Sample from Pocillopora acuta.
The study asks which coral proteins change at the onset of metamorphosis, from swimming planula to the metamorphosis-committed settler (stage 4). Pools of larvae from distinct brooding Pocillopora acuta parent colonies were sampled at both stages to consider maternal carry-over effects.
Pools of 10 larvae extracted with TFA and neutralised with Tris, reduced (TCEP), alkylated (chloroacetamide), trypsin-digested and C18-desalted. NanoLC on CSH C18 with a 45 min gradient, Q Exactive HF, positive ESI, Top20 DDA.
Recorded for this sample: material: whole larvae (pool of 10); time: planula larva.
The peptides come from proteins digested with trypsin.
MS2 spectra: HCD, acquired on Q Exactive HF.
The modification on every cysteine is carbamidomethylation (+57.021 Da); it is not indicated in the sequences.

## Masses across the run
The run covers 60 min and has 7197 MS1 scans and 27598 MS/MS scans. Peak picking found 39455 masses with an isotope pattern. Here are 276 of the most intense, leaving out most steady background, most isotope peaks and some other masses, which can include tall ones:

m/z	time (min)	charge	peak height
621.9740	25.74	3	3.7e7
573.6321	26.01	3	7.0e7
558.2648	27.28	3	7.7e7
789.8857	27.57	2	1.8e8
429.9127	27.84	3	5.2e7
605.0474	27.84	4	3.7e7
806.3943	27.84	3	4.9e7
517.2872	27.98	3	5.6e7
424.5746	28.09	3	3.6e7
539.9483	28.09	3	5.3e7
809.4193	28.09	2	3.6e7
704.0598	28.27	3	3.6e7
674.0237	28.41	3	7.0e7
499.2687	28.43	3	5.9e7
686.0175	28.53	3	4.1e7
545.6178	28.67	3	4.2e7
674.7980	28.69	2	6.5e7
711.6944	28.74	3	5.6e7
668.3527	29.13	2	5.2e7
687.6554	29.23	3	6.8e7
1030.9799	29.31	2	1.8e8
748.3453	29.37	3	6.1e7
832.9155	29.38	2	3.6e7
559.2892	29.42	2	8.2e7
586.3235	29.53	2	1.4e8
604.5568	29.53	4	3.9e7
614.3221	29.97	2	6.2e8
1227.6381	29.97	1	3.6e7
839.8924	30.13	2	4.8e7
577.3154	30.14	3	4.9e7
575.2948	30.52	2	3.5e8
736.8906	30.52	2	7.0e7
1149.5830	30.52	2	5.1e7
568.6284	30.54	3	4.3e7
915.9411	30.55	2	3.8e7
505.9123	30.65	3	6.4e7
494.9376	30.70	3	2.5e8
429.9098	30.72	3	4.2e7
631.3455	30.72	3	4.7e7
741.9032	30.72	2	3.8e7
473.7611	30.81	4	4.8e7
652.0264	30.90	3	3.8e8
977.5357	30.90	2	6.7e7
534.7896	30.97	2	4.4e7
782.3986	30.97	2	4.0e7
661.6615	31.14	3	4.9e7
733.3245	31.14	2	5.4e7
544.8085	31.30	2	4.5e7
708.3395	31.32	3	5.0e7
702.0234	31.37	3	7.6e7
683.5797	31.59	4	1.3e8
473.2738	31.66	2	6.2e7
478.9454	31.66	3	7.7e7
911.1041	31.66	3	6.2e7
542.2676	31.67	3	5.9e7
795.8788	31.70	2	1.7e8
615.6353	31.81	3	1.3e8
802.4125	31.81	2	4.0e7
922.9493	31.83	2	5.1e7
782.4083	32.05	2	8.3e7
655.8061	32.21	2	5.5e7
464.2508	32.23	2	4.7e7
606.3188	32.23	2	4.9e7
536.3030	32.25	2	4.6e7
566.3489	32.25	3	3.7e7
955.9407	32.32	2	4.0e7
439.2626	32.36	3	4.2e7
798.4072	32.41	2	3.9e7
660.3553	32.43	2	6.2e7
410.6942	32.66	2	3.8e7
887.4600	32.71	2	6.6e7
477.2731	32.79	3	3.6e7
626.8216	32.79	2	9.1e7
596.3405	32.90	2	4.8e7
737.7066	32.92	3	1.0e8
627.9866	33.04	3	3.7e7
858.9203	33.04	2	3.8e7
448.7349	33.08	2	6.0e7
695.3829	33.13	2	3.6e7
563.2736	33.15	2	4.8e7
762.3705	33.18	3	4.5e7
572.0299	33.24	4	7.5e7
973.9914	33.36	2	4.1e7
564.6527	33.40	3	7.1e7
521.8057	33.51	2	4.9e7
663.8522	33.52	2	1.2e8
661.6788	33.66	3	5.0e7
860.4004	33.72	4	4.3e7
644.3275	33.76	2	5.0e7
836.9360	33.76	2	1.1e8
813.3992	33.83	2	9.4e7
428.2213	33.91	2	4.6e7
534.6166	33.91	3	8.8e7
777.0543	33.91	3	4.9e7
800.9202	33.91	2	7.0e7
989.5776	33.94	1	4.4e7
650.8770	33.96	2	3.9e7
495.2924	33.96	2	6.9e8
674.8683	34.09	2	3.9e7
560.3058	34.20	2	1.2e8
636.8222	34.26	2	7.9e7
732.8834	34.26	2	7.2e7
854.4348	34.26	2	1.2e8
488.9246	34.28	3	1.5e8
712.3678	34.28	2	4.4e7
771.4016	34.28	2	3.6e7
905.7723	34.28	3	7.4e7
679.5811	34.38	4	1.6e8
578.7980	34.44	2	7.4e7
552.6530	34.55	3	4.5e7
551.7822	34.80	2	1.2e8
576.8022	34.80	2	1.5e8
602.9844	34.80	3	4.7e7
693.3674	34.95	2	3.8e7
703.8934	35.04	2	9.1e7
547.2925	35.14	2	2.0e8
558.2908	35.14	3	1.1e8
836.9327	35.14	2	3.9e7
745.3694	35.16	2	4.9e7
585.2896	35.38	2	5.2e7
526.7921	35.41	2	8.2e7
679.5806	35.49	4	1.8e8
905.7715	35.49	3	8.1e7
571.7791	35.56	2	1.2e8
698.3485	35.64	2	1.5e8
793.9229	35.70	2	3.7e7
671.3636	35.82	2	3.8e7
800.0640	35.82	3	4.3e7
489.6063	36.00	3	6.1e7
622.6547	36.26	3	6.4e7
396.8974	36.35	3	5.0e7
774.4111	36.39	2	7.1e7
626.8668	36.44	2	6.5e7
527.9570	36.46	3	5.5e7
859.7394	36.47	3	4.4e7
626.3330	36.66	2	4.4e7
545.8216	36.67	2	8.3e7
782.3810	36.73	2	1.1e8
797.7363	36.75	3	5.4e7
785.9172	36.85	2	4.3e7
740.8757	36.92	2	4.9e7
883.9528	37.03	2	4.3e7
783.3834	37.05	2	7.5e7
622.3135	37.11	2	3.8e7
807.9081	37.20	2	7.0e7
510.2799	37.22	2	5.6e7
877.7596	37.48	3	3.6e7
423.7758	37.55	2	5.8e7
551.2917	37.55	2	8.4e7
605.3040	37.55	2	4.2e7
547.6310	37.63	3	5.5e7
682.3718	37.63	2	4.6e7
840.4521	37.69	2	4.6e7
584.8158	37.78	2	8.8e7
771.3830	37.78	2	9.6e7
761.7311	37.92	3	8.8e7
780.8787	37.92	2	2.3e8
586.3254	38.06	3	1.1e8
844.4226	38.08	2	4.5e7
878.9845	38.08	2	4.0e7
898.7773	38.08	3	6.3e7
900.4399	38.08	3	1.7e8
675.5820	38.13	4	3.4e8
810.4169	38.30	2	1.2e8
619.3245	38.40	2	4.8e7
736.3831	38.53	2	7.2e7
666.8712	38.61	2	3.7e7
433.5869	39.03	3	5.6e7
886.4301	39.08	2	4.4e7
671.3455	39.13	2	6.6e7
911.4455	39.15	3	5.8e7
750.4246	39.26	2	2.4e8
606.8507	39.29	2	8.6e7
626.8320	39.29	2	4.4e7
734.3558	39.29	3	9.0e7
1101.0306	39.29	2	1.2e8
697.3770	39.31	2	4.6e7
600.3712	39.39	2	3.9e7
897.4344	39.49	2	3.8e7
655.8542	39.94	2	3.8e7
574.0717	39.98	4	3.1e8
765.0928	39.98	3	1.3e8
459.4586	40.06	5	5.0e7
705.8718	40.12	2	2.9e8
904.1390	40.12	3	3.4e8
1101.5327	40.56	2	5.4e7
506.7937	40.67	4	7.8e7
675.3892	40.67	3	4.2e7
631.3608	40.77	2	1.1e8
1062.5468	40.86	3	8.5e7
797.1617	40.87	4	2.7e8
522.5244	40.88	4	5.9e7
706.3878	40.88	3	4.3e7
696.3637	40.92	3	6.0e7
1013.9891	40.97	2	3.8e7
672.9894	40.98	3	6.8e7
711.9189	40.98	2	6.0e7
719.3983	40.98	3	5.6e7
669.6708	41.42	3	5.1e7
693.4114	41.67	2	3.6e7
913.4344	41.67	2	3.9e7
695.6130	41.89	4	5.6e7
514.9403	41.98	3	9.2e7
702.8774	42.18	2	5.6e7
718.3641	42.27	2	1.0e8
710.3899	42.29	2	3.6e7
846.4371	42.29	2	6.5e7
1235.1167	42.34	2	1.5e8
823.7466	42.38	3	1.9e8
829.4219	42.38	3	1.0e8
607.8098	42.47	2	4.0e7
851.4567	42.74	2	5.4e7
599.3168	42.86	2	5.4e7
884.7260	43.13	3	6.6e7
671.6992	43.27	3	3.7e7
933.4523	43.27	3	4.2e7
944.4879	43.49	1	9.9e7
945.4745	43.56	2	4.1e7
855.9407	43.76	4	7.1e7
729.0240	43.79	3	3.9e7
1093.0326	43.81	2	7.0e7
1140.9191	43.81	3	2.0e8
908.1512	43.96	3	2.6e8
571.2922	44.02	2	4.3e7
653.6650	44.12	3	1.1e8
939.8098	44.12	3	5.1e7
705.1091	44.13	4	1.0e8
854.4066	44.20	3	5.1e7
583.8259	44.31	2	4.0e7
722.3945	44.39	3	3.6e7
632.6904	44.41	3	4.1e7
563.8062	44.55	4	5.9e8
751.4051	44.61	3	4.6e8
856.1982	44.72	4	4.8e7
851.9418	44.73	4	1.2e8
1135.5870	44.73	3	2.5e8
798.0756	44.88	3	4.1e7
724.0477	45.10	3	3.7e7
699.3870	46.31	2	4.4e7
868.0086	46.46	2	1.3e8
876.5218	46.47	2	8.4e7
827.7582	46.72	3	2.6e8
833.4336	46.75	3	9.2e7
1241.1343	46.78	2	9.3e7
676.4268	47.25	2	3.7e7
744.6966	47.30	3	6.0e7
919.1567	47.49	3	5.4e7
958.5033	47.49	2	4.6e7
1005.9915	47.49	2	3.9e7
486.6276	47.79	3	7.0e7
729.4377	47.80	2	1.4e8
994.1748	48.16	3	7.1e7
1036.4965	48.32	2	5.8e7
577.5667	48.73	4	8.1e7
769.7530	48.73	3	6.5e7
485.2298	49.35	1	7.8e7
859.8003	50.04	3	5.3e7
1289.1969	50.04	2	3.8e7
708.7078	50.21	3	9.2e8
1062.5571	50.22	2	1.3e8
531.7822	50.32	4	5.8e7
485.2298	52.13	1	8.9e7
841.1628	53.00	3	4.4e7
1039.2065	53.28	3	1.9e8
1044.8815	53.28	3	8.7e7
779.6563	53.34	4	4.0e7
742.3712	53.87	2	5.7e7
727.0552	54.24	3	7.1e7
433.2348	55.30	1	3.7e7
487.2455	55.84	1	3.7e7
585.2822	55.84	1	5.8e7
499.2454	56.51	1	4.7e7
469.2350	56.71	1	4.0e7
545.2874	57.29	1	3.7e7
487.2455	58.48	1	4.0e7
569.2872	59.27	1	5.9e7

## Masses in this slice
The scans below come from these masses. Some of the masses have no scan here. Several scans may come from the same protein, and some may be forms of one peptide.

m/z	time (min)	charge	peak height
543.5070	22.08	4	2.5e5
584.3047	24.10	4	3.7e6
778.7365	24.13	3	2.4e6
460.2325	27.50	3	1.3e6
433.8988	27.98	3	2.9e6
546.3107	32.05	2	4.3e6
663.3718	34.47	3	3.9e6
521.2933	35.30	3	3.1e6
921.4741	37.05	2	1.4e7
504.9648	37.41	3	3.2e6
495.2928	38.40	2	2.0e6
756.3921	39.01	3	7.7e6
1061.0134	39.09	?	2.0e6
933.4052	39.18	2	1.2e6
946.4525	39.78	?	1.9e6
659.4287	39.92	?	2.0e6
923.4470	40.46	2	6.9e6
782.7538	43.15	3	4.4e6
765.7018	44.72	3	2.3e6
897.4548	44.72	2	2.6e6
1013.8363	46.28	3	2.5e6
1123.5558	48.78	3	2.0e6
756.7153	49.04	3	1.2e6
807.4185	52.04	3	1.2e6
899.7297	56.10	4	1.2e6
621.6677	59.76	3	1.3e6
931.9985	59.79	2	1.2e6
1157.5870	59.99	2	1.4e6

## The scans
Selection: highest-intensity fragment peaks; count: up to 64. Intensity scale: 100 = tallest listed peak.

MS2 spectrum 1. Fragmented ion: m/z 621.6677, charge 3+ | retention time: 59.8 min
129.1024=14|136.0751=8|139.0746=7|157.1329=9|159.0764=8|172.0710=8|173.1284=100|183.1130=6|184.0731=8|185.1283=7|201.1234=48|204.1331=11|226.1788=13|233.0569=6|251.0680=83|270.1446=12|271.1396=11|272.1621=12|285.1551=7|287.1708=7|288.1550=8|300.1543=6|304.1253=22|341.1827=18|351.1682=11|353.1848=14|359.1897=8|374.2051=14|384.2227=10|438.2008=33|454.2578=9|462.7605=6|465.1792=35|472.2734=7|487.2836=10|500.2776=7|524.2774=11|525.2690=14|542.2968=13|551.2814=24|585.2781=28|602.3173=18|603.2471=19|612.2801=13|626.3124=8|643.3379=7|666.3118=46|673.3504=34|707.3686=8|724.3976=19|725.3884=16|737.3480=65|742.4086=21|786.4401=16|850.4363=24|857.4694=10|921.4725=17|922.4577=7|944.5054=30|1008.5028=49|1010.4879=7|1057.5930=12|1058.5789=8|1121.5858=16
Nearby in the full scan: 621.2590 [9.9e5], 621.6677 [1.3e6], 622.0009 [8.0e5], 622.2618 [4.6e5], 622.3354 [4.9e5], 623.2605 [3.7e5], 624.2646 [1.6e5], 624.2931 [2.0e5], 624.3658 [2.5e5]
Labelled peaks: y2 +GK 204.13, y3 +M[+15.9949] 351.17, y4 +S 438.20, y5 +L 551.28, y6 +D 666.31, y7 +A 737.35, y8 +L 850.44, y9 +A 921.47, y10 +S 1008.50, y11 +I 1121.59, b2 +SL 201.12, b3 +S 288.16, b4 +A 359.19, b5 +L 472.27, b7 +GN 643.34, b8 +V 742.41, y1-H2O 129.10, y3-CH4SO 287.17, y4-CH4SO 374.21, y5-CH4SO 487.28, y7-CH4SO 673.35, y9-CH4SO 857.47, y10-CH4SO 944.51, y11-CH4SO 1057.59, y12-NH3^2+ 602.32, b2-H2O 183.11, b3-H2O 270.14, b4-H2O 341.18, b5-H2O 454.26, b7-NH3 626.31, b8-H2O 724.40, b8-NH3 725.39, a2 173.13, int AL-CO 157.13, int SA 159.08, int GN 172.07, int AL 185.13, int GNV 271.14, int LSA 272.16, int LGN 285.16, int LAD 300.15, int LGNV 384.22
Suggested sequence: SLSALGNVISALADLSM[+15.9949]GK (0.99)
Protein: Kinesin-like protein 6 (pdam_00004805, A0A3M6U938, Pocillopora damicornis)

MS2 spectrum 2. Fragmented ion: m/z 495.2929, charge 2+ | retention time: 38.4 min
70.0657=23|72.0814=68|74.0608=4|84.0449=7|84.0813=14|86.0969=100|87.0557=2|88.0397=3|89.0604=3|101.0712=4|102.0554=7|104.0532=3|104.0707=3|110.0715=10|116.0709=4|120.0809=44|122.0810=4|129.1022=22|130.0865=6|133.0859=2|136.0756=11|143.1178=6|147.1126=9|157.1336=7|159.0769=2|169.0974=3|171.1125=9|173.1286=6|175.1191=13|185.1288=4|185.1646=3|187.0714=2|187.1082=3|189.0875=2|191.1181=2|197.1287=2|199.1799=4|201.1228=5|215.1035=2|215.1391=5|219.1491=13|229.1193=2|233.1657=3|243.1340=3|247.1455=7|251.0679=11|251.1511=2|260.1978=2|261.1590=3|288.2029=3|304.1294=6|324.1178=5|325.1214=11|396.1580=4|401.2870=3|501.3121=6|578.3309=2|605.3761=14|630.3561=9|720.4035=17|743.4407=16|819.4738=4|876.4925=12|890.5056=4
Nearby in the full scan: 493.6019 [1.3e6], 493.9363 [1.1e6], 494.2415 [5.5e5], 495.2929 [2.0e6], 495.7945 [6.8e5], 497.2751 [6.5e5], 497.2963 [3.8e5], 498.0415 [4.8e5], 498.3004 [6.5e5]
Labelled peaks: y1 +R 175.12, y2 +L 288.20, y3 +I 401.29, y5 +GF 605.38, y6 +D 720.40, y7 +V 819.47, y8 +G 876.49, b2 +LG 171.11, a2 143.12, int VD-CO 187.11, int VD 215.10, int FI-CO 233.17, int FI 261.16, Imm-V 72.08, Imm-L/I 86.10, Imm-D 88.04, Imm-F 120.08
Suggested sequence: LGVDGFILR (0.99)
Protein: 5'-nucleotidase domain-containing protein 1 (pdam_00003562, A0A3M6V8F2, Pocillopora damicornis)

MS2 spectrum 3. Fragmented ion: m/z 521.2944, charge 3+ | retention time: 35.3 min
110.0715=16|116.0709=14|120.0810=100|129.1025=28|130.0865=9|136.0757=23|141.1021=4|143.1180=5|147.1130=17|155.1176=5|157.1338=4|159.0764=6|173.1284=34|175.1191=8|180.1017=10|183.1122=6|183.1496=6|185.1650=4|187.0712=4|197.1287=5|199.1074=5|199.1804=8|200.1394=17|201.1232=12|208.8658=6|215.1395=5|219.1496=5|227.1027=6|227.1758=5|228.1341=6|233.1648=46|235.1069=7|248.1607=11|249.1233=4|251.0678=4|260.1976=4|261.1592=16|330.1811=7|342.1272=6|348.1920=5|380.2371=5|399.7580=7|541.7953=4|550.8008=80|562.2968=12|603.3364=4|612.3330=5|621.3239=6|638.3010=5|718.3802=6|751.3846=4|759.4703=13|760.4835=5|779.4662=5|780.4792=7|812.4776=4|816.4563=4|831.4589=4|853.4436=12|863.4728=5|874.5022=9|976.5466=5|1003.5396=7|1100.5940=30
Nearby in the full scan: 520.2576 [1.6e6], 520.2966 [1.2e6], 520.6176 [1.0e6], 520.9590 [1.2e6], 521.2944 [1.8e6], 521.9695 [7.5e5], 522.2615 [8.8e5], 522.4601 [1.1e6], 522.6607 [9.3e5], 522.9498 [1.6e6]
Labelled peaks: y1 +K 147.11, y2 +T 248.16, y6 759.47, y6^2+ 380.24, y7 +D 874.50, y8 +E 1003.54, y9 +P 1100.59, y9^2+ 550.80, b2 +FL 261.16, b3 +S 348.19, y1-H2O 129.10, y1-NH3 130.09, y2-NH3^2+ 116.07, y3-H2O^2+ 180.10, y9-H2O^2+ 541.80, b3-H2O 330.18, a2 233.16, int LS-CO 173.13, int LS-H2O 183.11, int PE-CO 199.11, int LS 201.12, int PE 227.10, int PED 342.13, Imm-F 120.08
Suggested sequence: FLSIPEDIRIETK via the M+1 peak (0.99)
Protein: Glycolipid transfer protein domain-containing protein (pdam_00009637, A0A3M6U0C3, Pocillopora damicornis)

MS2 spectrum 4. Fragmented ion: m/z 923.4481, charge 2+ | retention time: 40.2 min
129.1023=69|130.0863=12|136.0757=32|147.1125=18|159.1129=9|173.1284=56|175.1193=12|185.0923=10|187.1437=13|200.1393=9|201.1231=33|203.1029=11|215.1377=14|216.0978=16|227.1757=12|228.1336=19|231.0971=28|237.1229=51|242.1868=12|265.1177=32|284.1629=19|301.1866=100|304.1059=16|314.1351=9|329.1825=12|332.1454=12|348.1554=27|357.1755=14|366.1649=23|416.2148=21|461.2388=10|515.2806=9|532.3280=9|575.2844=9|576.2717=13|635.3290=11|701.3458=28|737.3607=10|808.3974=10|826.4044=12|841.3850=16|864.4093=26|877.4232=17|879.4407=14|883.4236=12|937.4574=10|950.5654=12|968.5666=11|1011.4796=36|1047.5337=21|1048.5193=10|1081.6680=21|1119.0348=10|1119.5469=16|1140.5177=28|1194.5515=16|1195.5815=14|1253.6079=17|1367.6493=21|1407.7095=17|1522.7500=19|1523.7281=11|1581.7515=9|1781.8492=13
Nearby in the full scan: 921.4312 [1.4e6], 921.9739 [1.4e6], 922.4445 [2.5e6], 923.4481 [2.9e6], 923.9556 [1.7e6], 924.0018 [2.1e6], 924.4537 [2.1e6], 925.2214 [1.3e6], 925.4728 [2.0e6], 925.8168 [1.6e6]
Labelled peaks: y1 +K 147.11, y3 +PG 301.19, y4 +D 416.21, y5 +V 515.28, y7 +GE 701.35, y8 +Y 864.41, y9 +F 1011.48, y10 +E 1140.52, y11 +L 1253.61, y12 +N 1367.65, b2 +TY 265.12, b3 +T 366.16, y1-H2O 129.10, y1-NH3 130.09, y3-NH3 284.16, b3-H2O 348.16, b4-H2O 461.24, b5-H2O 575.28, b5-NH3 576.27, a2 237.12, int TL-CO 187.14, int LN-CO 200.14, int TL 215.14, int LN 228.13, int TLN 329.18, int NLE 357.18, Imm-Y 136.08
Suggested sequence: TYTLNLEFYGEVDPGK (0.99)
Protein: CS domain-containing protein (PMEA_00012885, A0AAU9WVX3, Pocillopora meandrina)

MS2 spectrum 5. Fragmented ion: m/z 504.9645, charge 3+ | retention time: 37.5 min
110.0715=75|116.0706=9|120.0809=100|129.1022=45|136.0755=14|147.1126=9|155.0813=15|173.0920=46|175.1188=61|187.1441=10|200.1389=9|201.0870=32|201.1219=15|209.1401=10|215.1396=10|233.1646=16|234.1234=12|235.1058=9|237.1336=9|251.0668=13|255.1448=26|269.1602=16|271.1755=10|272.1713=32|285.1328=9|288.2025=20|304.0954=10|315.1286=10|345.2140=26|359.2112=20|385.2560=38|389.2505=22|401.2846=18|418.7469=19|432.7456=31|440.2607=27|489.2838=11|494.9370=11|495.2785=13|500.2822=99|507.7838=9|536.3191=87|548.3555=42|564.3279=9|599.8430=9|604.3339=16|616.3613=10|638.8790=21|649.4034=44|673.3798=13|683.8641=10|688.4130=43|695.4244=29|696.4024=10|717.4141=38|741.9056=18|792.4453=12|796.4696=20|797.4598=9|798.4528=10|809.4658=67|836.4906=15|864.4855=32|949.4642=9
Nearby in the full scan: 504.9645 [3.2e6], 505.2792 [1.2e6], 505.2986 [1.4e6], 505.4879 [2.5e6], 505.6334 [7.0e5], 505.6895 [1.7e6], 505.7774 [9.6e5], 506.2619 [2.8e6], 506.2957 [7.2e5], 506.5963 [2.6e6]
Labelled peaks: y1 +R 175.12, y2 +L 288.20, y3 +T 389.25, y4 +F 536.32, y5 +I 649.40, y6 +F 796.47, y11^2+ 638.88, y12^2+ +V 688.41, b2 +HV 237.13, b6 604.33, b7 +L 717.41, b7^2+ 359.21, b8 +F 864.49, b8^2+ 432.75, b9^2+ +I 489.28, y2-NH3 271.18, a2 209.14, a8 836.49, int PG 155.08, int TL-CO 187.14, int TL 215.14, Imm-H 110.07, Imm-F 120.08
Suggested sequence: HVRPGGLFIFTLR (0.99)
Protein: Methyltransferase type 11 domain-containing protein (pdam_00024052, A0A3M6TCU1, Pocillopora damicornis)

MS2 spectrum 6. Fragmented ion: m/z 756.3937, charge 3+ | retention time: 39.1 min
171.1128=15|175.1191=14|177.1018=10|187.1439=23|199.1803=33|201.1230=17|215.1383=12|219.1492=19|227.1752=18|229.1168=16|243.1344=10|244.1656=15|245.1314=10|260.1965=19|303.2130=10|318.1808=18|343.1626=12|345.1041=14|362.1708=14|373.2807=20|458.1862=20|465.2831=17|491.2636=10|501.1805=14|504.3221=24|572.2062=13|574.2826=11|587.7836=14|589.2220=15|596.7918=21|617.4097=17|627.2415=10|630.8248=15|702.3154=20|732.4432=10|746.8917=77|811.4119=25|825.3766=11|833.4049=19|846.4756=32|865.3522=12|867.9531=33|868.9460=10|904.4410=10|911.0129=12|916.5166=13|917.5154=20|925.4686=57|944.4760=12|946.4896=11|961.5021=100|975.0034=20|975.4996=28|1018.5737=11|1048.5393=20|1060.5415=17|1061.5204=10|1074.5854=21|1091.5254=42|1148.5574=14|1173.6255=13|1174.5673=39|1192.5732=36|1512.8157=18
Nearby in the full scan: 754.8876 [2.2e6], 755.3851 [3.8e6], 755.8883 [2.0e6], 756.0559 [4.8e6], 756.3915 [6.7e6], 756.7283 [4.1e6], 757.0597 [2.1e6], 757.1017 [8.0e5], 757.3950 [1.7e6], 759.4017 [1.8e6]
Labelled peaks: y1 +R 175.12, y8^2+ 491.26, y13^2+ 746.89, y14^2+ +E 811.41, y15^2+ +L 867.95, y16^2+ +D 925.47, y17^2+ +V 975.00, y18^2+ +F 1048.54, b2 +AV 171.11, b3 +F 318.18, int FVD 362.17, y17^2+ M+1 975.50
Suggested sequence: AVFVDLEPTVVDEVRTGTYR via the M+1 peak (0.90)

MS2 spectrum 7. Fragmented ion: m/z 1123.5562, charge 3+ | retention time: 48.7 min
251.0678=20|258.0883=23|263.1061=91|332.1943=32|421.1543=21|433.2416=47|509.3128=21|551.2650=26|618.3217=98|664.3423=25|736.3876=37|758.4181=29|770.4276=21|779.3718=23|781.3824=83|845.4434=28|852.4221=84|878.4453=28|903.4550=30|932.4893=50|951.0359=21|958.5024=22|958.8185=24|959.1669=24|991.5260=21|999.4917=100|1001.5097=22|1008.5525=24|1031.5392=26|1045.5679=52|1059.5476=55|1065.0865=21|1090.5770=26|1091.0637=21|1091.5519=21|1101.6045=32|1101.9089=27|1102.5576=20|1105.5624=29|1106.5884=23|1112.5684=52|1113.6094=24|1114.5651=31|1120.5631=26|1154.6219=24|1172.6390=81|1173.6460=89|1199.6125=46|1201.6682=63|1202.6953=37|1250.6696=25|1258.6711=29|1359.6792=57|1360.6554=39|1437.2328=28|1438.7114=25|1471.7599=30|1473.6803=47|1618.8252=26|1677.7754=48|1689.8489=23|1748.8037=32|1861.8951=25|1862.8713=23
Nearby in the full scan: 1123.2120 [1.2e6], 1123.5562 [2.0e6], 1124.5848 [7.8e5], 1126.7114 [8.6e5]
Labelled peaks: y4 332.19, y5 +T 433.24, y7 +GQ 618.32, y8 +Y 781.38, y9 +A 852.42, y10 +F 999.49, y11 +L 1112.57, y12 +S 1199.61, y14 +NC 1473.68, y16 +GF 1677.78, y17 +A 1748.80, b8 903.46, b10 +GV 1059.55, b11 +L 1172.64, b14 +NNA 1471.76, b14^2+ 736.39, b15 +F 1618.83, b16 +A 1689.85, b16^2+ 845.44, b11-H2O 1154.62, b11 M+1 1173.65
Suggested sequence: KVFDDLGQGVLNNAFAGFNCSLFAYGQTGAGK via the M+2 peak (0.90)
Protein: Kinesin-like protein 6 (pdam_00004805, A0A3M6U938, Pocillopora damicornis)

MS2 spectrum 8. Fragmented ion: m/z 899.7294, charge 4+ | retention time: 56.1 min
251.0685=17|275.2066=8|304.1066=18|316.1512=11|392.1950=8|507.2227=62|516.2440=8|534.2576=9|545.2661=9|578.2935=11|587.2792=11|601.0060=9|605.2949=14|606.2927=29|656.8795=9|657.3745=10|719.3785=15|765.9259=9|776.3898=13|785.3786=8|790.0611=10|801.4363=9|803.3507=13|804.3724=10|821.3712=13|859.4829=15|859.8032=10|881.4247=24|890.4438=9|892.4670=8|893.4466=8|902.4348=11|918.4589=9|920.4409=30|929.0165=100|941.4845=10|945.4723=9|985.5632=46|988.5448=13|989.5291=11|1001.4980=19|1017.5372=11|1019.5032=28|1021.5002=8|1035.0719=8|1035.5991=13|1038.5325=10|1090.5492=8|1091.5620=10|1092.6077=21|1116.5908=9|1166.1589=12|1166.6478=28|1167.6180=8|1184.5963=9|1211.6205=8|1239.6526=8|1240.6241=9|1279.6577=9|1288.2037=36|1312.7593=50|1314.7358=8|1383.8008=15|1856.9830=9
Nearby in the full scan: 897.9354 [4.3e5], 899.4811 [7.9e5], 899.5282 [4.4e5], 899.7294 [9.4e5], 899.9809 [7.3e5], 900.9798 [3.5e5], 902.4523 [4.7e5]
Labelled peaks: y2 +KK 275.21, y9 988.54, y12 +PVK 1312.76, y12^2+ 656.88, y13 +A 1383.80, y18^2+ 929.02, y19^2+ +L 985.56, y19^3+ 657.37, y21^2+ +DV 1092.61, y24^2+ +PFF 1288.20, b5 534.26, b6 +A 605.29, b8 +SE 821.37, b9 +V 920.44, b10 +V 1019.50, b5-H2O 516.24, b6-H2O 587.28, b8-H2O 803.35, b9-H2O 902.43, b10-H2O 1001.50, int SEV 316.15, int PFF 392.20, int PFFD 507.22, int PFFDV 606.29, int PFFDVL 719.38
Suggested sequence: SFLDAASEVVPFFDVLGPTAFAPVKSDINGNIKK via the M+2 peak (0.90)
Protein: Glycolipid transfer protein domain-containing protein (pdam_00009637, A0A3M6U0C3, Pocillopora damicornis)

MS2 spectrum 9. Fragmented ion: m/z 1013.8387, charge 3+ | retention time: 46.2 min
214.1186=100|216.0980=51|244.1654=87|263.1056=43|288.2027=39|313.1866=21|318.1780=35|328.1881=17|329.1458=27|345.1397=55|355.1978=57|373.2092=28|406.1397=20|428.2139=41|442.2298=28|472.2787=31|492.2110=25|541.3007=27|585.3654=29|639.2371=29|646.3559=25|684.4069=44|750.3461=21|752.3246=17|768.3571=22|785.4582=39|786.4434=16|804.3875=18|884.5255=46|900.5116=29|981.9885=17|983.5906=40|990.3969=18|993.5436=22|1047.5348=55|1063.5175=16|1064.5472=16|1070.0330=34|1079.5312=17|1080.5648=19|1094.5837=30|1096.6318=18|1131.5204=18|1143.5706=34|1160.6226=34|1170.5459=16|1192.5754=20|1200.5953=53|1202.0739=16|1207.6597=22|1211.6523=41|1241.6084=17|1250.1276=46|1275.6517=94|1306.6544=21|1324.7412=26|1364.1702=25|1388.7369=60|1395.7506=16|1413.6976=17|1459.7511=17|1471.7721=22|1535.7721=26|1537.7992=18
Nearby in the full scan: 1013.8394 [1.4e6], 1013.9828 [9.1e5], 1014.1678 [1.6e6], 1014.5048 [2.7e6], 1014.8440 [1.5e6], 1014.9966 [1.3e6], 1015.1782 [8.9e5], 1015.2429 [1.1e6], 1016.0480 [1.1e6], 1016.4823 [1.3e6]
Labelled peaks: y3 +NGK 318.18, y6 +NTL 646.36, y9 +SFI 993.54, y10 +T 1094.58, y11 +L 1207.66, y14 +SDK 1537.80, y20^2+ 1070.03, y21^2+ +F 1143.57, y22^2+ +N 1200.60, y23^2+ +V 1250.13, y24^2+ +I 1306.65, y25^2+ +D 1364.17, y26^2+ +V 1413.70, b2 +VN 214.12, b3 +V 313.19, b4 +D 428.21, b5 +I 541.30, y23-NH3^2+ 1241.61, int VDI 328.19, int NVD 329.15, int NVDI 442.23
Suggested sequence: VNVDIVNFGEETANSDKLTSFINTLNGK (0.90)
Protein: 26S proteasome non-ATPase regulatory subunit 4 (pdam_00003555, A0A3M6VAZ3, Pocillopora damicornis)

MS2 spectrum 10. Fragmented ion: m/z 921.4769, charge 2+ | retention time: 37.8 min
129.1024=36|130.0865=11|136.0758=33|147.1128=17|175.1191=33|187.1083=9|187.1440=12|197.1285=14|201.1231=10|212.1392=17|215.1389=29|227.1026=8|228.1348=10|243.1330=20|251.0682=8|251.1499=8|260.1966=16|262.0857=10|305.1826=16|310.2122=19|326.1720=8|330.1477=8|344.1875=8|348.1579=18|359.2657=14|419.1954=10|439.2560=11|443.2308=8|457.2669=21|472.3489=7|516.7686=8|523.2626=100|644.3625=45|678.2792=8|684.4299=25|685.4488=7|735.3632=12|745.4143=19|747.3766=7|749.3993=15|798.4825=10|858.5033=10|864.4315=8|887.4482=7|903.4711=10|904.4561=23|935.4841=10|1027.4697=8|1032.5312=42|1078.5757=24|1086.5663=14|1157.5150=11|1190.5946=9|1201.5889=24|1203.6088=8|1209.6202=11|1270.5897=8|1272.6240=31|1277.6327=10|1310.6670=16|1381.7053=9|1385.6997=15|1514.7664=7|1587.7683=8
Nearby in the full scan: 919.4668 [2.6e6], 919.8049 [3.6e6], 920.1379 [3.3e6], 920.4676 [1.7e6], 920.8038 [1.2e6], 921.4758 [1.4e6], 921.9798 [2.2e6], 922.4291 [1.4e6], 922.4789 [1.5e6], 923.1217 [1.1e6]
Labelled peaks: y1 +K 147.11, y2 +L 260.20, y3 +V 359.27, y4 +I 472.35, y6 +PD 684.43, y9 +CQN 1086.57, y10 +D 1201.59, y11 +A 1272.62, y12 +L 1385.70, y13 +E 1514.77, b2 +LT 215.14, b4 +IE 457.27, y1-H2O 129.10, y1-NH3 130.09, b2-H2O 197.13, b3-H2O 310.21, b4-H2O 439.26, b9-NH3 1027.47, a2 187.14, int PDI 326.17
Suggested sequence: LTIELADCQNPDIVLK (0.90)
Protein: CS domain-containing protein (PMEA_00012885, A0AAU9WVX3, Pocillopora meandrina)

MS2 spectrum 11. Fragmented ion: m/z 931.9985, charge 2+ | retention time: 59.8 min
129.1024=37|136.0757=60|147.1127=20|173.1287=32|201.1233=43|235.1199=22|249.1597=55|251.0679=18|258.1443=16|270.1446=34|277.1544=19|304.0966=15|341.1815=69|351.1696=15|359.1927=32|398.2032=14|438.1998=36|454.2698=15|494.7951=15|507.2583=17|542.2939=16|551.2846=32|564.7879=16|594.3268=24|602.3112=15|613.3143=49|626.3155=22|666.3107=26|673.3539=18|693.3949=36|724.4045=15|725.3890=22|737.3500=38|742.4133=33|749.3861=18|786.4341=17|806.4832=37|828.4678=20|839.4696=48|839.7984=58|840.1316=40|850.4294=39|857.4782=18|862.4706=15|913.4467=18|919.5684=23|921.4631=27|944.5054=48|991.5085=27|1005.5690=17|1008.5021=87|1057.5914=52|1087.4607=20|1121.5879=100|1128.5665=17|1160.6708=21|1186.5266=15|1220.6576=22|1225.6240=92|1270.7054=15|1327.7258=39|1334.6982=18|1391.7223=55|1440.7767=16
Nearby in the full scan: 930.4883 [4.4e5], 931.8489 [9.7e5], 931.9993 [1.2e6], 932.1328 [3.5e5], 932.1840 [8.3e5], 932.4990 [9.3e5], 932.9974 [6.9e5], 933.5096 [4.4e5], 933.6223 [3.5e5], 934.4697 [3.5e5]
Same neutral mass as scan 1, at another charge and at about the same time. Recurring here: that scan's y4, y5, y6, y7, y8, y9, y10 and y11.
Labelled peaks: y1 +K 147.11, y3 +M[+15.9949]G 351.17, y4 +S 438.20, y5 +L 551.28, y6 +D 666.31, y7 +A 737.35, y8 +L 850.43, y9 +A 921.46, y10 +S 1008.50, y11 +I 1121.59, y12 +V 1220.66, y13 +N 1334.70, y14 +G 1391.72, b2 +SL 201.12, b4 +SA 359.19, b8 742.41, y1-H2O 129.10, y6-CH4SO 602.31, y7-CH4SO 673.35, y8-CH4SO 786.43, y9-CH4SO 857.48, y10-CH4SO 944.51, y11-CH4SO 1057.59, y13-CH4SO 1270.71, y14-CH4SO 1327.73, b3-H2O 270.14, b4-H2O 341.18, b5-H2O 454.27, b7-NH3 626.32, b8-H2O 724.40, b8-NH3 725.39, a2 173.13
Suggested sequence: SLSALGNVISALADLSM[+15.9949]GK (0.99)
Protein: Kinesin-like protein 6 (pdam_00004805, A0A3M6U938, Pocillopora damicornis)

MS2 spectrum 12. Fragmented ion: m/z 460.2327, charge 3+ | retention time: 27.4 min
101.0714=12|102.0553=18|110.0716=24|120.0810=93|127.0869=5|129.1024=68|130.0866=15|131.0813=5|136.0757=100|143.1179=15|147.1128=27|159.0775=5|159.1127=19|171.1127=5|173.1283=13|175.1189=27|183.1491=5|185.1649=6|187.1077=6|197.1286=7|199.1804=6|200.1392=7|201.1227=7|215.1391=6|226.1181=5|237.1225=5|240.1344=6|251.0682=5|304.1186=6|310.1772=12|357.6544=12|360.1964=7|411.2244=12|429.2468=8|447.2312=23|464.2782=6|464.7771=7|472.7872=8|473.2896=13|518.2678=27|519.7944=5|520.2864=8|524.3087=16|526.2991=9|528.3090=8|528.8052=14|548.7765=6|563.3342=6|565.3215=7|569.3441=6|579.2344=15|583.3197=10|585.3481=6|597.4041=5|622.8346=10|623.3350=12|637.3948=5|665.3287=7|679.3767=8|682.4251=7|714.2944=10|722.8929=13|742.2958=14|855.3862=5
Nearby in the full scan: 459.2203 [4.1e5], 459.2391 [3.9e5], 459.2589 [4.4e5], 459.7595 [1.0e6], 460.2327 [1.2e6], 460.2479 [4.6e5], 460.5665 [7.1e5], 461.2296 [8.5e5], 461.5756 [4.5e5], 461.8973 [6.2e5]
Labelled peaks: y1 +K 147.11, y2 +Y 310.18, y3 +T 411.22, y4 +I 524.31, y5 +L 637.39, b4 579.23, b5 +Y 742.30, b6 +L 855.39, y1-H2O 129.10, y1-NH3 130.09, Imm-F 120.08, Imm-Y 136.08
Suggested sequence: FRDCYLITYK (0.99)
Protein: Methyltransferase type 11 domain-containing protein (pdam_00024052, A0A3M6TCU1, Pocillopora damicornis)

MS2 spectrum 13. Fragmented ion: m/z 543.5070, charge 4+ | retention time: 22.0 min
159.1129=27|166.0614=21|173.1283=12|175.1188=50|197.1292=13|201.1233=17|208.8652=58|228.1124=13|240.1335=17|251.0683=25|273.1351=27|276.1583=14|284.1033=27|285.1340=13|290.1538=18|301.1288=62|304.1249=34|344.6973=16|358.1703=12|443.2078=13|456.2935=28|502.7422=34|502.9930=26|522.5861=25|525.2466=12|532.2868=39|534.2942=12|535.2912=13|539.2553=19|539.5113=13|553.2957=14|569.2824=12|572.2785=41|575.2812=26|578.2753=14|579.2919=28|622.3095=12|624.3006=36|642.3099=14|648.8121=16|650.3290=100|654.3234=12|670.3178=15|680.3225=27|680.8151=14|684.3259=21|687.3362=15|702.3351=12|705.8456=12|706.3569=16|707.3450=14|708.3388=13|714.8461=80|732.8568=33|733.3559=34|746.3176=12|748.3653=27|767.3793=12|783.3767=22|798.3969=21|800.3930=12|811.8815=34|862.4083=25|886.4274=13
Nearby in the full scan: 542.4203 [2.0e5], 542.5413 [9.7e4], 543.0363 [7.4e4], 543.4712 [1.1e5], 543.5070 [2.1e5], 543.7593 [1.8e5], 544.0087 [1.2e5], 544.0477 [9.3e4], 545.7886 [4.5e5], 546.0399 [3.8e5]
Labelled peaks: y1 +R 175.12, y4 +PPY 532.29, y5^2+ +R 344.70, y8^2+ +YYE 572.28, y10^2+ +GV 650.33, y11^2+ +E 714.85, y12^2+ +H 783.38, y12^3+ 522.59, y13^2+ +G 811.88, y14^2+ +T 862.41, y14^3+ 575.28, y15^3+ +F 624.30, y16^4+ +H 502.74, b2 +YH 301.13, y11-H2O^2+ 705.85, a2 273.14, precursor-NH3^4+ 539.26, int HF 285.13, y16^4+ M+1 502.99, precursor-NH3^4+ M+1 539.51
Suggested sequence: YHFTGHEGVYYERPPYR (0.99)
Protein: CWF19-like protein 1 (PMEA_00001182, A0AAU9VM43, Pocillopora meandrina)

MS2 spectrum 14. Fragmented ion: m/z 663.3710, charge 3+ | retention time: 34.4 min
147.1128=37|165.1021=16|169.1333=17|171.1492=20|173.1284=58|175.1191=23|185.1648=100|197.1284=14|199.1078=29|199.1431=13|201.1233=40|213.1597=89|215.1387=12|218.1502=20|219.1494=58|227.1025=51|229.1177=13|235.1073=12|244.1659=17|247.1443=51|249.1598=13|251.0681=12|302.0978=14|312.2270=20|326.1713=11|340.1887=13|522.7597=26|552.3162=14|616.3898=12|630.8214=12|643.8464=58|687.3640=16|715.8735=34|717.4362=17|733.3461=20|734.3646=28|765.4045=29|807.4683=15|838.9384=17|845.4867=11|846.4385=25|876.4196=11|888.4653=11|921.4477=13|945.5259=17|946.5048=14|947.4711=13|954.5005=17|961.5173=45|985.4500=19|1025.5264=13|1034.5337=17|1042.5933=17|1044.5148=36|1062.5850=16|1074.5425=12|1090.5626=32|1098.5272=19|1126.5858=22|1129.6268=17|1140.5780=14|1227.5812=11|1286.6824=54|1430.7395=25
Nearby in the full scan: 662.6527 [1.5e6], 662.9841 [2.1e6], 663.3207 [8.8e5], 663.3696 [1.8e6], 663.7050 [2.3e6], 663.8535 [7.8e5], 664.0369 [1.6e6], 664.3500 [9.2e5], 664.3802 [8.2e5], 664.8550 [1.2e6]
Labelled peaks: y1 +K 147.11, y8 961.52, y9 +E 1090.56, y11 +PV 1286.68, y11^2+ 643.85, y12^2+ +S 687.36, y13 +G 1430.74, y13^2+ 715.87, y14^2+ +V 765.40, y15^2+ +F 838.94, y16^2+ +V 888.47, b2 +IV 213.16, b3 +V 312.23, a2 185.16, int PVE 326.17
Suggested sequence: IVVFVGSPVETDEKELVK (0.99)
Protein: 26S proteasome non-ATPase regulatory subunit 4 (pdam_00003555, A0A3M6VAZ3, Pocillopora damicornis)

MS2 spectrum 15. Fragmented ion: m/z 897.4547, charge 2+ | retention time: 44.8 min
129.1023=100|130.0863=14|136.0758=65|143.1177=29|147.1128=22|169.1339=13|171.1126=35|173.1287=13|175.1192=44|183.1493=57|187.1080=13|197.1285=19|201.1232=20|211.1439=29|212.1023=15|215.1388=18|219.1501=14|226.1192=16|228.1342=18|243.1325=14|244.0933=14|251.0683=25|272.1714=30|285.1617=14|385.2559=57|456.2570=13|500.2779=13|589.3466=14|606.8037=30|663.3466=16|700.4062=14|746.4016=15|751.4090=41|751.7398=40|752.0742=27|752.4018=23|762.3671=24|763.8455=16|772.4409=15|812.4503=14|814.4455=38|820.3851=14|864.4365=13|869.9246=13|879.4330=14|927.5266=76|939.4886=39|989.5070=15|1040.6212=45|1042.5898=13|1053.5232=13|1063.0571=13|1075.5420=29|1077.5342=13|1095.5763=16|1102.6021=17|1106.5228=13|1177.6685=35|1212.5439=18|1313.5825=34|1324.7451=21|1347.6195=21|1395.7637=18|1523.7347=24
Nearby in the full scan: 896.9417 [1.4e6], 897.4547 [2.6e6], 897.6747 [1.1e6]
Labelled peaks: y1 +K 147.11, y10 1212.54, y11 +T 1313.58, y13 +PI 1523.73, y13^2+ 762.37, b2 +GI 171.11, y1-H2O 129.10, y1-NH3 130.09, y2-NH3 201.12, a2 143.12
Suggested sequence: GIVPITCDELFQAMAK via the M+1 peak (0.60)
Protein: Kinesin-like protein 6 (pdam_00004805, A0A3M6U938, Pocillopora damicornis), if the peptide is right

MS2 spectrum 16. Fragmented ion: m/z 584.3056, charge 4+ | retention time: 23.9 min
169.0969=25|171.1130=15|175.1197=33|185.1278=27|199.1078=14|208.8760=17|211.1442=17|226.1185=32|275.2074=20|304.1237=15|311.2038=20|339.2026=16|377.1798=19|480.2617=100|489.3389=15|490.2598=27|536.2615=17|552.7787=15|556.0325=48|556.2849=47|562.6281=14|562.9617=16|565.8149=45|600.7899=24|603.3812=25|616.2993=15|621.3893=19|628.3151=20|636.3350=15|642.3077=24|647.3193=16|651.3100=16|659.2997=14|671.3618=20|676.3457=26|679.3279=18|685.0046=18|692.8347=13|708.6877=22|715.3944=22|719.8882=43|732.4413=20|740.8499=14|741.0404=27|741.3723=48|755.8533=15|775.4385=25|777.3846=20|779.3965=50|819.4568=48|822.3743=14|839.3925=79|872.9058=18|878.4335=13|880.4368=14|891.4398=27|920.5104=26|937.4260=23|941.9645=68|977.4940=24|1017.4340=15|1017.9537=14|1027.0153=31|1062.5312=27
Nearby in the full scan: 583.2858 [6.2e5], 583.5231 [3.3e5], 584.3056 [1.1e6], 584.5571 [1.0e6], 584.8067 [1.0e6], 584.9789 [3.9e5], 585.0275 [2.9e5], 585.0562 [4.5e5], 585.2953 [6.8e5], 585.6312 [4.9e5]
Labelled peaks: y2 +KK 275.21, y4 +TL 489.34, y5 +N 603.38, y7 +SE 819.46, y8 +T 920.51, y15^2+ 891.44, y16^2+ +T 941.96, y16^3+ 628.32, y18^2+ +GL 1027.02, y18^3+ 685.00, y19^2+ +A 1062.53, y19^3+ 708.69, y20^3+ +P 741.04, y20^4+ 556.03, b2 +IP 211.14, b4 +AG 339.20, y6-NH3 715.39, int PAG 226.12, y20^4+ M+1 556.28, y20^3+ M+1 741.37
Suggested sequence: IPAGLTSDRLCETTSENTLKK (0.99)
Protein: Galectin (A0A5H2QI57, Pocillopora damicornis)

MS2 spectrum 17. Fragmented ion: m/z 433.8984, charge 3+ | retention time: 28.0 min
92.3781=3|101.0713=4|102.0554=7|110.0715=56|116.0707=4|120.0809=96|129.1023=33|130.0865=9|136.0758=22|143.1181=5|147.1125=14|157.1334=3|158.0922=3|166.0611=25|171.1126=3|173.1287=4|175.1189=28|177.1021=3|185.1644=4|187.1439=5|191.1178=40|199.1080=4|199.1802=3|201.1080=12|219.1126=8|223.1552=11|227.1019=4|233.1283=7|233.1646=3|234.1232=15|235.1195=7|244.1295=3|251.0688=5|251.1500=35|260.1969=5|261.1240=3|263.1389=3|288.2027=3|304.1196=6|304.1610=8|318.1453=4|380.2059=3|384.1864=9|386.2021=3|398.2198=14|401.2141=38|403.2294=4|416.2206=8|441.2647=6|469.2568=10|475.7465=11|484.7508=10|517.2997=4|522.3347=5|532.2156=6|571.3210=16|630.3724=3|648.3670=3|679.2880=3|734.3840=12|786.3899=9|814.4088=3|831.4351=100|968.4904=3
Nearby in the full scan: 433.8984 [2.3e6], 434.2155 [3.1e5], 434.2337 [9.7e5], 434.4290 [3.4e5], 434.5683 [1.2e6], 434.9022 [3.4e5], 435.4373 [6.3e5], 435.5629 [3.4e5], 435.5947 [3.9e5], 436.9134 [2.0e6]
Labelled peaks: y1 +R 175.12, y2 +E 304.16, y3 +P 401.21, y3^2+ 201.11, y5 +GL 571.32, y6 +Y 734.38, y7 +P 831.44, y7^2+ 416.22, y8 +H 968.49, y8^2+ 484.75, b2 +AF 219.11, b4 +IH 469.26, b7 +PYG 786.39, y1-NH3 158.09, y3-NH3 384.19, y7-NH3 814.41, y8-H2O^2+ 475.75, a2 191.12, int GL-CO 143.12, int GL 171.11, int PE-CO 199.11, int IH-CO 223.16, int PE 227.10, int PY-CO 233.13, int HP 235.12, int IH 251.15, int PY 261.12, int PYG 318.15, int FIH 398.22, Imm-E 102.06, Imm-H 110.07, Imm-F 120.08, Imm-Y 136.08
Suggested sequence: AFIHPYGLPER (0.99)
Protein: glutamate carboxypeptidase II (PMEA_00006385, A0AAU9WK60, Pocillopora meandrina)

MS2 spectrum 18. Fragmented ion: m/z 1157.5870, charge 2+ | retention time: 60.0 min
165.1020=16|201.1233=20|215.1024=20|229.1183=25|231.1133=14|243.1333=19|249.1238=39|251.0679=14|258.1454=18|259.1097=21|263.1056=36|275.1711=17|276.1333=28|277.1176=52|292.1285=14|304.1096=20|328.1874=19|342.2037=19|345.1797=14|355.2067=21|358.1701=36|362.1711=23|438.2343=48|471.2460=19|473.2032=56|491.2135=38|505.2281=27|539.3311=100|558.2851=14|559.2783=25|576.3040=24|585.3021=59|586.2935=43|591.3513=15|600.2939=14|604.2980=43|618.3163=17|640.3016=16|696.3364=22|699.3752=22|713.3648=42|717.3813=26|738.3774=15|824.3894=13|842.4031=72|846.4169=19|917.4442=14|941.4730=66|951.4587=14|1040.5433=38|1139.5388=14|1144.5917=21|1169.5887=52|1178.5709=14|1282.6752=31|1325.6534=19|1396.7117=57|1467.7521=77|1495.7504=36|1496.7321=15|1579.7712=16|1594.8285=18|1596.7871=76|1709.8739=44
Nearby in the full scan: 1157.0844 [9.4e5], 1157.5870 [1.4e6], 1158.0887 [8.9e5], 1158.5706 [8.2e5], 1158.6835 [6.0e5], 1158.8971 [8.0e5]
Labelled peaks: y2 +QK 275.17, y3 +Y 438.23, y4 +F 585.30, b2 +EF 277.12, b4 +VD 491.21, b5 +L 604.30, b6 +L 717.38, b7 +E 846.42, b10 +ANL 1144.59, y2-NH3 258.15, y5-H2O 696.34, y13-H2O 1579.77, b2-H2O 259.11, b4-H2O 473.20, b6-H2O 699.38, a2 249.12, a5 576.30, int VDL 328.19, int DLL 342.20, int FVD 362.17, int DLLE 471.25, int VEEF 505.23
Suggested sequence: EFVDLLEANLEVVEEFYQK (0.90)
Protein: Glycolipid transfer protein domain-containing protein (pdam_00009637, A0A3M6U0C3, Pocillopora damicornis)

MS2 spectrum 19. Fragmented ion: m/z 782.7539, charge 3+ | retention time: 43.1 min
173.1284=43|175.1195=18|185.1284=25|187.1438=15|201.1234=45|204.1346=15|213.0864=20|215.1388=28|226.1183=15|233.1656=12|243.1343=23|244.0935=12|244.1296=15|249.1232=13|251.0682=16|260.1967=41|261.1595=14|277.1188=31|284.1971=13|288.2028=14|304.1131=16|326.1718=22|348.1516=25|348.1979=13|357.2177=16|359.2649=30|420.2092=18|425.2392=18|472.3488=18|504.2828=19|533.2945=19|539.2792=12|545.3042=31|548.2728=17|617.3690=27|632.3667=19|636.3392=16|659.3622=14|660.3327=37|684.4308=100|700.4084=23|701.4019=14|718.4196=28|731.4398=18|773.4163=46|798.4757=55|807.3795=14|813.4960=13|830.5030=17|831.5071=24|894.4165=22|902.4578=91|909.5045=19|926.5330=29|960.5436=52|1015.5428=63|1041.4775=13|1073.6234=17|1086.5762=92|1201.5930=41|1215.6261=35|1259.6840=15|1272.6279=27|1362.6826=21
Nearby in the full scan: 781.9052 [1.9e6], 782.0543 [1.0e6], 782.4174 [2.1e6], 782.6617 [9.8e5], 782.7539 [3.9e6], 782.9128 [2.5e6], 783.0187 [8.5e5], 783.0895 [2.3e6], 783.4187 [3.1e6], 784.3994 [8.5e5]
Labelled peaks: y2 +LK 260.20, y3 +V 359.26, y4 +I 472.35, y6 +PD 684.43, y7 +N 798.48, y8 +Q 926.53, y9 +C 1086.58, y10 +D 1201.59, y11 +A 1272.63, b2 +DK 244.13, b3 +I 357.22, b4 +F 504.28, b5 +L 617.37, b6 +T 718.42, b7 +I 831.51, b8 +E 960.54, b9 +L 1073.62, b11 +AD 1259.68, y8-NH3 909.50, b2-H2O 226.12, b6-H2O 700.41, b7-H2O 813.50, int LA 185.13, int LT-CO 187.14, int PD 213.09, int LT 215.14, int IF-CO 233.17, int IE 243.13, int IF 261.16, int PDI 326.17, int PDIV 425.24
Suggested sequence: DKIFLTIELADCQNPDIVLK via the M+1 peak (0.99)
Protein: CS domain-containing protein (PMEA_00012885, A0AAU9WVX3, Pocillopora meandrina)

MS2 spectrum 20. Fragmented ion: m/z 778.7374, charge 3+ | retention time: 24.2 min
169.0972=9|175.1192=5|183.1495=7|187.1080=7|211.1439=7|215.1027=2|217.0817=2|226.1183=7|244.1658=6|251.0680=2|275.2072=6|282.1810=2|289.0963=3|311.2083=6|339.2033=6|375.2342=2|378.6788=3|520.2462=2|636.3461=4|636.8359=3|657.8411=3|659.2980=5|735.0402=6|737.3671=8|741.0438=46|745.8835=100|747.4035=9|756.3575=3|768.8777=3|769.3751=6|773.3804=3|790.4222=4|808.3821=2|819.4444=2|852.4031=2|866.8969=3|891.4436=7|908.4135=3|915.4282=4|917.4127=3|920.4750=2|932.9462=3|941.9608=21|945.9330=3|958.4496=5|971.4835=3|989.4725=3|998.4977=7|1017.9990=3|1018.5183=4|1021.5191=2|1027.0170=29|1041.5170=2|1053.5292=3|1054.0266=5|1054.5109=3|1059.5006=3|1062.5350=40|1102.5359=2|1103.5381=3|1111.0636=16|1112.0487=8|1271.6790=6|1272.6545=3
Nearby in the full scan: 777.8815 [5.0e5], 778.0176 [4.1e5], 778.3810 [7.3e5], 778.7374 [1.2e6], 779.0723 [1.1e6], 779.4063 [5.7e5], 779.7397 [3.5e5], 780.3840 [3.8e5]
Same neutral mass as scan 16, at another charge and at about the same time. Recurring here: scan 16's b2, b4, y2, y15^2+, y16^2+, y18^2+, y19^2+ and y20^3+.
Labelled peaks: y2 +KK 275.21, y15^2+ 891.44, y16^2+ +T 941.96, y17^2+ +L 998.50, y18^2+ +G 1027.02, y19^2+ +A 1062.54, y20^2+ +P 1111.06, y20^3+ 741.04, b2 +IP 211.14, b3 +A 282.18, b4 +G 339.20, y16-H2O^2+ 932.95, y18-H2O^2+ 1018.00, y19-H2O^2+ 1053.53, y19-NH3^2+ 1054.03, y20-NH3^2+ 1102.54, a2 183.15, a4 311.21, int PAG 226.12
Suggested sequence: IPAGLTSDRLCETTSENTLKK (0.90)
Protein: Galectin (A0A5H2QI57, Pocillopora damicornis)

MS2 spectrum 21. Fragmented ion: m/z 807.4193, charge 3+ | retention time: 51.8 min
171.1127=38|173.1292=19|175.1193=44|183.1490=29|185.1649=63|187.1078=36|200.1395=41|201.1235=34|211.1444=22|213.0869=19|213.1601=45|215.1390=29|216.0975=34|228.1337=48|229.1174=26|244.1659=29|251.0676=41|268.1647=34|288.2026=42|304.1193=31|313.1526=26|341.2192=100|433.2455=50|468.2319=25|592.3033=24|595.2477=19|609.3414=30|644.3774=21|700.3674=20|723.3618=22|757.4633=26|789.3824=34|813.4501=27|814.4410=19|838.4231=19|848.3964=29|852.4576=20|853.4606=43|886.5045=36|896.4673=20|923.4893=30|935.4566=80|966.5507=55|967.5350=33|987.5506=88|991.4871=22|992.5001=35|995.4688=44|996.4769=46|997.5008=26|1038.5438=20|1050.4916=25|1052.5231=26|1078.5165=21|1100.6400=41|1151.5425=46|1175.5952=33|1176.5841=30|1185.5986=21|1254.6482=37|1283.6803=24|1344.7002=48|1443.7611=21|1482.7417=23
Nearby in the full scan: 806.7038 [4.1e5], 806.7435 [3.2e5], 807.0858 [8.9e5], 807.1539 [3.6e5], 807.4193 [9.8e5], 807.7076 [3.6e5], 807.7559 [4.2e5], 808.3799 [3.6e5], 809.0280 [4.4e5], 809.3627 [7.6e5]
Labelled peaks: y2 +PK 244.17, y3 +P 341.22, y3^2+ 171.11, y4^2+ +N 228.13, y6 +PG 609.34, y9 +PDN 935.46, y9^2+ 468.23, y10 +D 1050.49, y11 +T 1151.54, b2 +VI 213.16, b8 813.45, y6-NH3 592.30, a2 185.16, int PDNPGN 595.25
Suggested sequence: VILDMIGALTQITDPDNPGNPPK via the M+1 peak (0.60) / VILDMIGALTQ[+0.9840]ITDPDNPGNPPK (0.25)
Protein: Kinesin-like protein 6 (pdam_00004805, A0A3M6U938, Pocillopora damicornis)

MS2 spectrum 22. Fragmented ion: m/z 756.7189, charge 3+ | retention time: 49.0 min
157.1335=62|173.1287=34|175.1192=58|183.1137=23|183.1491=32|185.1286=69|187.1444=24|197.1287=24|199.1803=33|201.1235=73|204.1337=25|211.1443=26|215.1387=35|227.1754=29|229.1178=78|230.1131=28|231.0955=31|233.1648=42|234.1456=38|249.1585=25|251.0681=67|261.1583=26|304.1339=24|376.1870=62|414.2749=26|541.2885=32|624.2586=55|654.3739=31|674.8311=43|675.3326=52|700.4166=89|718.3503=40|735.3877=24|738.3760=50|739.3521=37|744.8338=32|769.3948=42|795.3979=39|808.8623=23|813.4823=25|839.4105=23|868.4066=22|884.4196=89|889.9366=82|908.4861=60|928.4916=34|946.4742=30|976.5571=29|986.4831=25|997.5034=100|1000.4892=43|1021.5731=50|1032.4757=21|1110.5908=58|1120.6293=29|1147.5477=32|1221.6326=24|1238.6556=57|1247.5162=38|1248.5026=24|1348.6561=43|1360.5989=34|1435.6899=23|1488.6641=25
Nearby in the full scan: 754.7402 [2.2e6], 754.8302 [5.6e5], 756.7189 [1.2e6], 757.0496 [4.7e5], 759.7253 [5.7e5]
Labelled peaks: y2 +SK 234.15, y12 1348.66, y12^2+ 674.83, y13 +S 1435.69, y13^2+ 718.35, y15^2+ +EL 839.41, y16^2+ +T 889.94, y17^2+ +I 946.47, b2 +LD 229.12, b3 +F 376.19, a2 201.12, y12^2+ M+1 675.33
Suggested sequence: LDFITELSPDHAFEAFSLSK via the M+1 peak (0.90)
Protein: 5'-nucleotidase domain-containing protein 1 (pdam_00003562, A0A3M6V8F2, Pocillopora damicornis)

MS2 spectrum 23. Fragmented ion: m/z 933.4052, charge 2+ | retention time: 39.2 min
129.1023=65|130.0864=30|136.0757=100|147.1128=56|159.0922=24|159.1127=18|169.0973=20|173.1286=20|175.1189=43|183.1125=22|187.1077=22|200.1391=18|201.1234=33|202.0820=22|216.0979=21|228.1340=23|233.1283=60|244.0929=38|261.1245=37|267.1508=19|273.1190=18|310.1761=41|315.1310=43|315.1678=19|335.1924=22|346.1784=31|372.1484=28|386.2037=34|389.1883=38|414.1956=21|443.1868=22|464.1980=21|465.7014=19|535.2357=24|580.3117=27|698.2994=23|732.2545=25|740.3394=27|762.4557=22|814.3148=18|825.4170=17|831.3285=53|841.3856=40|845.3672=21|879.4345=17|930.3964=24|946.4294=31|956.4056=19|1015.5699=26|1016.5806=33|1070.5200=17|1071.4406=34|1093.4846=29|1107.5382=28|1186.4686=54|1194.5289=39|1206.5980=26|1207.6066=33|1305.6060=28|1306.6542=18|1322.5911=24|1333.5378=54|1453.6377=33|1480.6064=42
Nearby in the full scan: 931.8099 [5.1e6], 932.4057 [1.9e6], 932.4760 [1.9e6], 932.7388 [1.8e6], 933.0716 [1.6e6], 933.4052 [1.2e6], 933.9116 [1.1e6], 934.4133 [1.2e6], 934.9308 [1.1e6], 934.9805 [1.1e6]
Labelled peaks: y1 +K 147.11, y2 +Y 310.18, y5 +GNV 580.31, y6 +C 740.34, y7 +T 841.39, y8 +D 956.41, y9 +D 1071.44, y10 +D 1186.47, y11 +F 1333.54, y12 +F 1480.61, b3 +ASN 273.12, b4 +I 386.20, y1-H2O 129.10, y1-NH3 130.09, y14-H2O^2+ 845.37, int SNI 315.17, Imm-Y 136.08
Suggested sequence: ASNIFFDDDTCGNVYK (0.99)
Protein: Galectin (A0A5H2QI57, Pocillopora damicornis)

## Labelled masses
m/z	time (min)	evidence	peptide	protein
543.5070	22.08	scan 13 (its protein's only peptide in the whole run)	YHFTGHEGVYYERPPYR	CWF19-like protein 1 (A0AAU9VM43) (rests on one peptide)
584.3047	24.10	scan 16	IPAGLTSDRLCETTSENTLKK	Galectin (A0A5H2QI57)
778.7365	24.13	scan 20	IPAGLTSDRLCETTSENTLKK	Galectin (A0A5H2QI57)
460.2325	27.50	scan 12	FRDCYLITYK	Methyltransferase type 11 domain-containing protein (A0A3M6TCU1)
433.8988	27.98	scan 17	AFIHPYGLPER	glutamate carboxypeptidase II (A0AAU9WK60)
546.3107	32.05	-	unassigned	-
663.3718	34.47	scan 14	IVVFVGSPVETDEKELVK	26S proteasome non-ATPase regulatory subunit 4 (A0A3M6VAZ3)
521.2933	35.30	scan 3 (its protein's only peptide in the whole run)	FLSIPEDIRIETK via the M+1 peak	Glycolipid transfer protein domain-containing protein (A0A3M6U0C3) (rests on one peptide)
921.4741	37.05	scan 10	LTIELADCQNPDIVLK	CS domain-containing protein (A0AAU9WVX3)
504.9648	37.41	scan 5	HVRPGGLFIFTLR	Methyltransferase type 11 domain-containing protein (A0A3M6TCU1)
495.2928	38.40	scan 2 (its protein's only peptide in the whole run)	LGVDGFILR	5'-nucleotidase domain-containing protein 1 (A0A3M6V8F2) (rests on one peptide)
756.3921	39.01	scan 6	AVFVDLEPTVVDEVRTGTYR via the M+1 peak	-
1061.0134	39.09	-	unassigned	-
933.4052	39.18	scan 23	ASNIFFDDDTCGNVYK	Galectin (A0A5H2QI57)
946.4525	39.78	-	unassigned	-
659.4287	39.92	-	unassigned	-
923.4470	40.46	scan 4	TYTLNLEFYGEVDPGK	CS domain-containing protein (A0AAU9WVX3)
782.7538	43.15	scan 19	DKIFLTIELADCQNPDIVLK via the M+1 peak	CS domain-containing protein (A0AAU9WVX3)
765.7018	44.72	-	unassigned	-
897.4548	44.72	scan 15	GIVPITCDELFQAMAK via the M+1 peak (uncertain)	Kinesin-like protein 6 (A0A3M6U938), if the peptide is right
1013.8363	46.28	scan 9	VNVDIVNFGEETANSDKLTSFINTLNGK	26S proteasome non-ATPase regulatory subunit 4 (A0A3M6VAZ3)
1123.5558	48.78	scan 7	KVFDDLGQGVLNNAFAGFNCSLFAYGQTGAGK via the M+2 peak	Kinesin-like protein 6 (A0A3M6U938)
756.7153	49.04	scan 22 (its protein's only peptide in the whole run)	LDFITELSPDHAFEAFSLSK via the M+1 peak	5'-nucleotidase domain-containing protein 1 (A0A3M6V8F2) (rests on one peptide)
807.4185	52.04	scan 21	VILDMIGALTQITDPDNPGNPPK via the M+1 peak (uncertain)	Kinesin-like protein 6 (A0A3M6U938)
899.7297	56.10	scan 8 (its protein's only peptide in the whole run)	SFLDAASEVVPFFDVLGPTAFAPVKSDINGNIKK via the M+2 peak	Glycolipid transfer protein domain-containing protein (A0A3M6U0C3) (rests on one peptide)
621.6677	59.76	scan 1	SLSALGNVISALADLSM[+15.9949]GK	Kinesin-like protein 6 (A0A3M6U938)
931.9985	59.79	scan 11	SLSALGNVISALADLSM[+15.9949]GK	Kinesin-like protein 6 (A0A3M6U938)
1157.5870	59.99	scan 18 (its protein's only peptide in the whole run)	EFVDLLEANLEVVEEFYQK	Glycolipid transfer protein domain-containing protein (A0A3M6U0C3) (rests on one peptide)

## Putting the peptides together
- Scans 1, 7, 11 and 21: 3 peptides of Kinesin-like protein 6 (pdam_00004805, A0A3M6U938, Pocillopora damicornis). These scans cover residues 25-47, 81-112 and 281-299 of its 960 residues. Scan 15 may belong here too.
- Scans 2 and 22: 2 peptides of 5'-nucleotidase domain-containing protein 1 (pdam_00003562, A0A3M6V8F2, Pocillopora damicornis). These scans cover residues 76-84 and 436-455 of its 468 residues.
- Scans 3, 8 and 18: 3 peptides of Glycolipid transfer protein domain-containing protein (pdam_00009637, A0A3M6U0C3, Pocillopora damicornis). These scans cover residues 11-57 and 176-194 of its 203 residues.
- Scans 4, 10 and 19: 3 peptides of CS domain-containing protein (PMEA_00012885, A0AAU9WVX3, Pocillopora meandrina). These scans cover residues 15-34 and 50-65 of its 166 residues.
- Scans 5 and 12: 2 peptides of Methyltransferase type 11 domain-containing protein (pdam_00024052, A0A3M6TCU1, Pocillopora damicornis). These scans cover residues 158-170 and 212-221 of its 225 residues.
- Scans 9 and 14: 2 peptides of 26S proteasome non-ATPase regulatory subunit 4 (pdam_00003555, A0A3M6VAZ3, Pocillopora damicornis). These scans cover residues 108-125 and 135-162 of its 399 residues.
- Scans 16, 20 and 23: 2 peptides of Galectin (A0A5H2QI57, Pocillopora damicornis). These scans cover residues 200-220 and 235-250 of its 293 residues.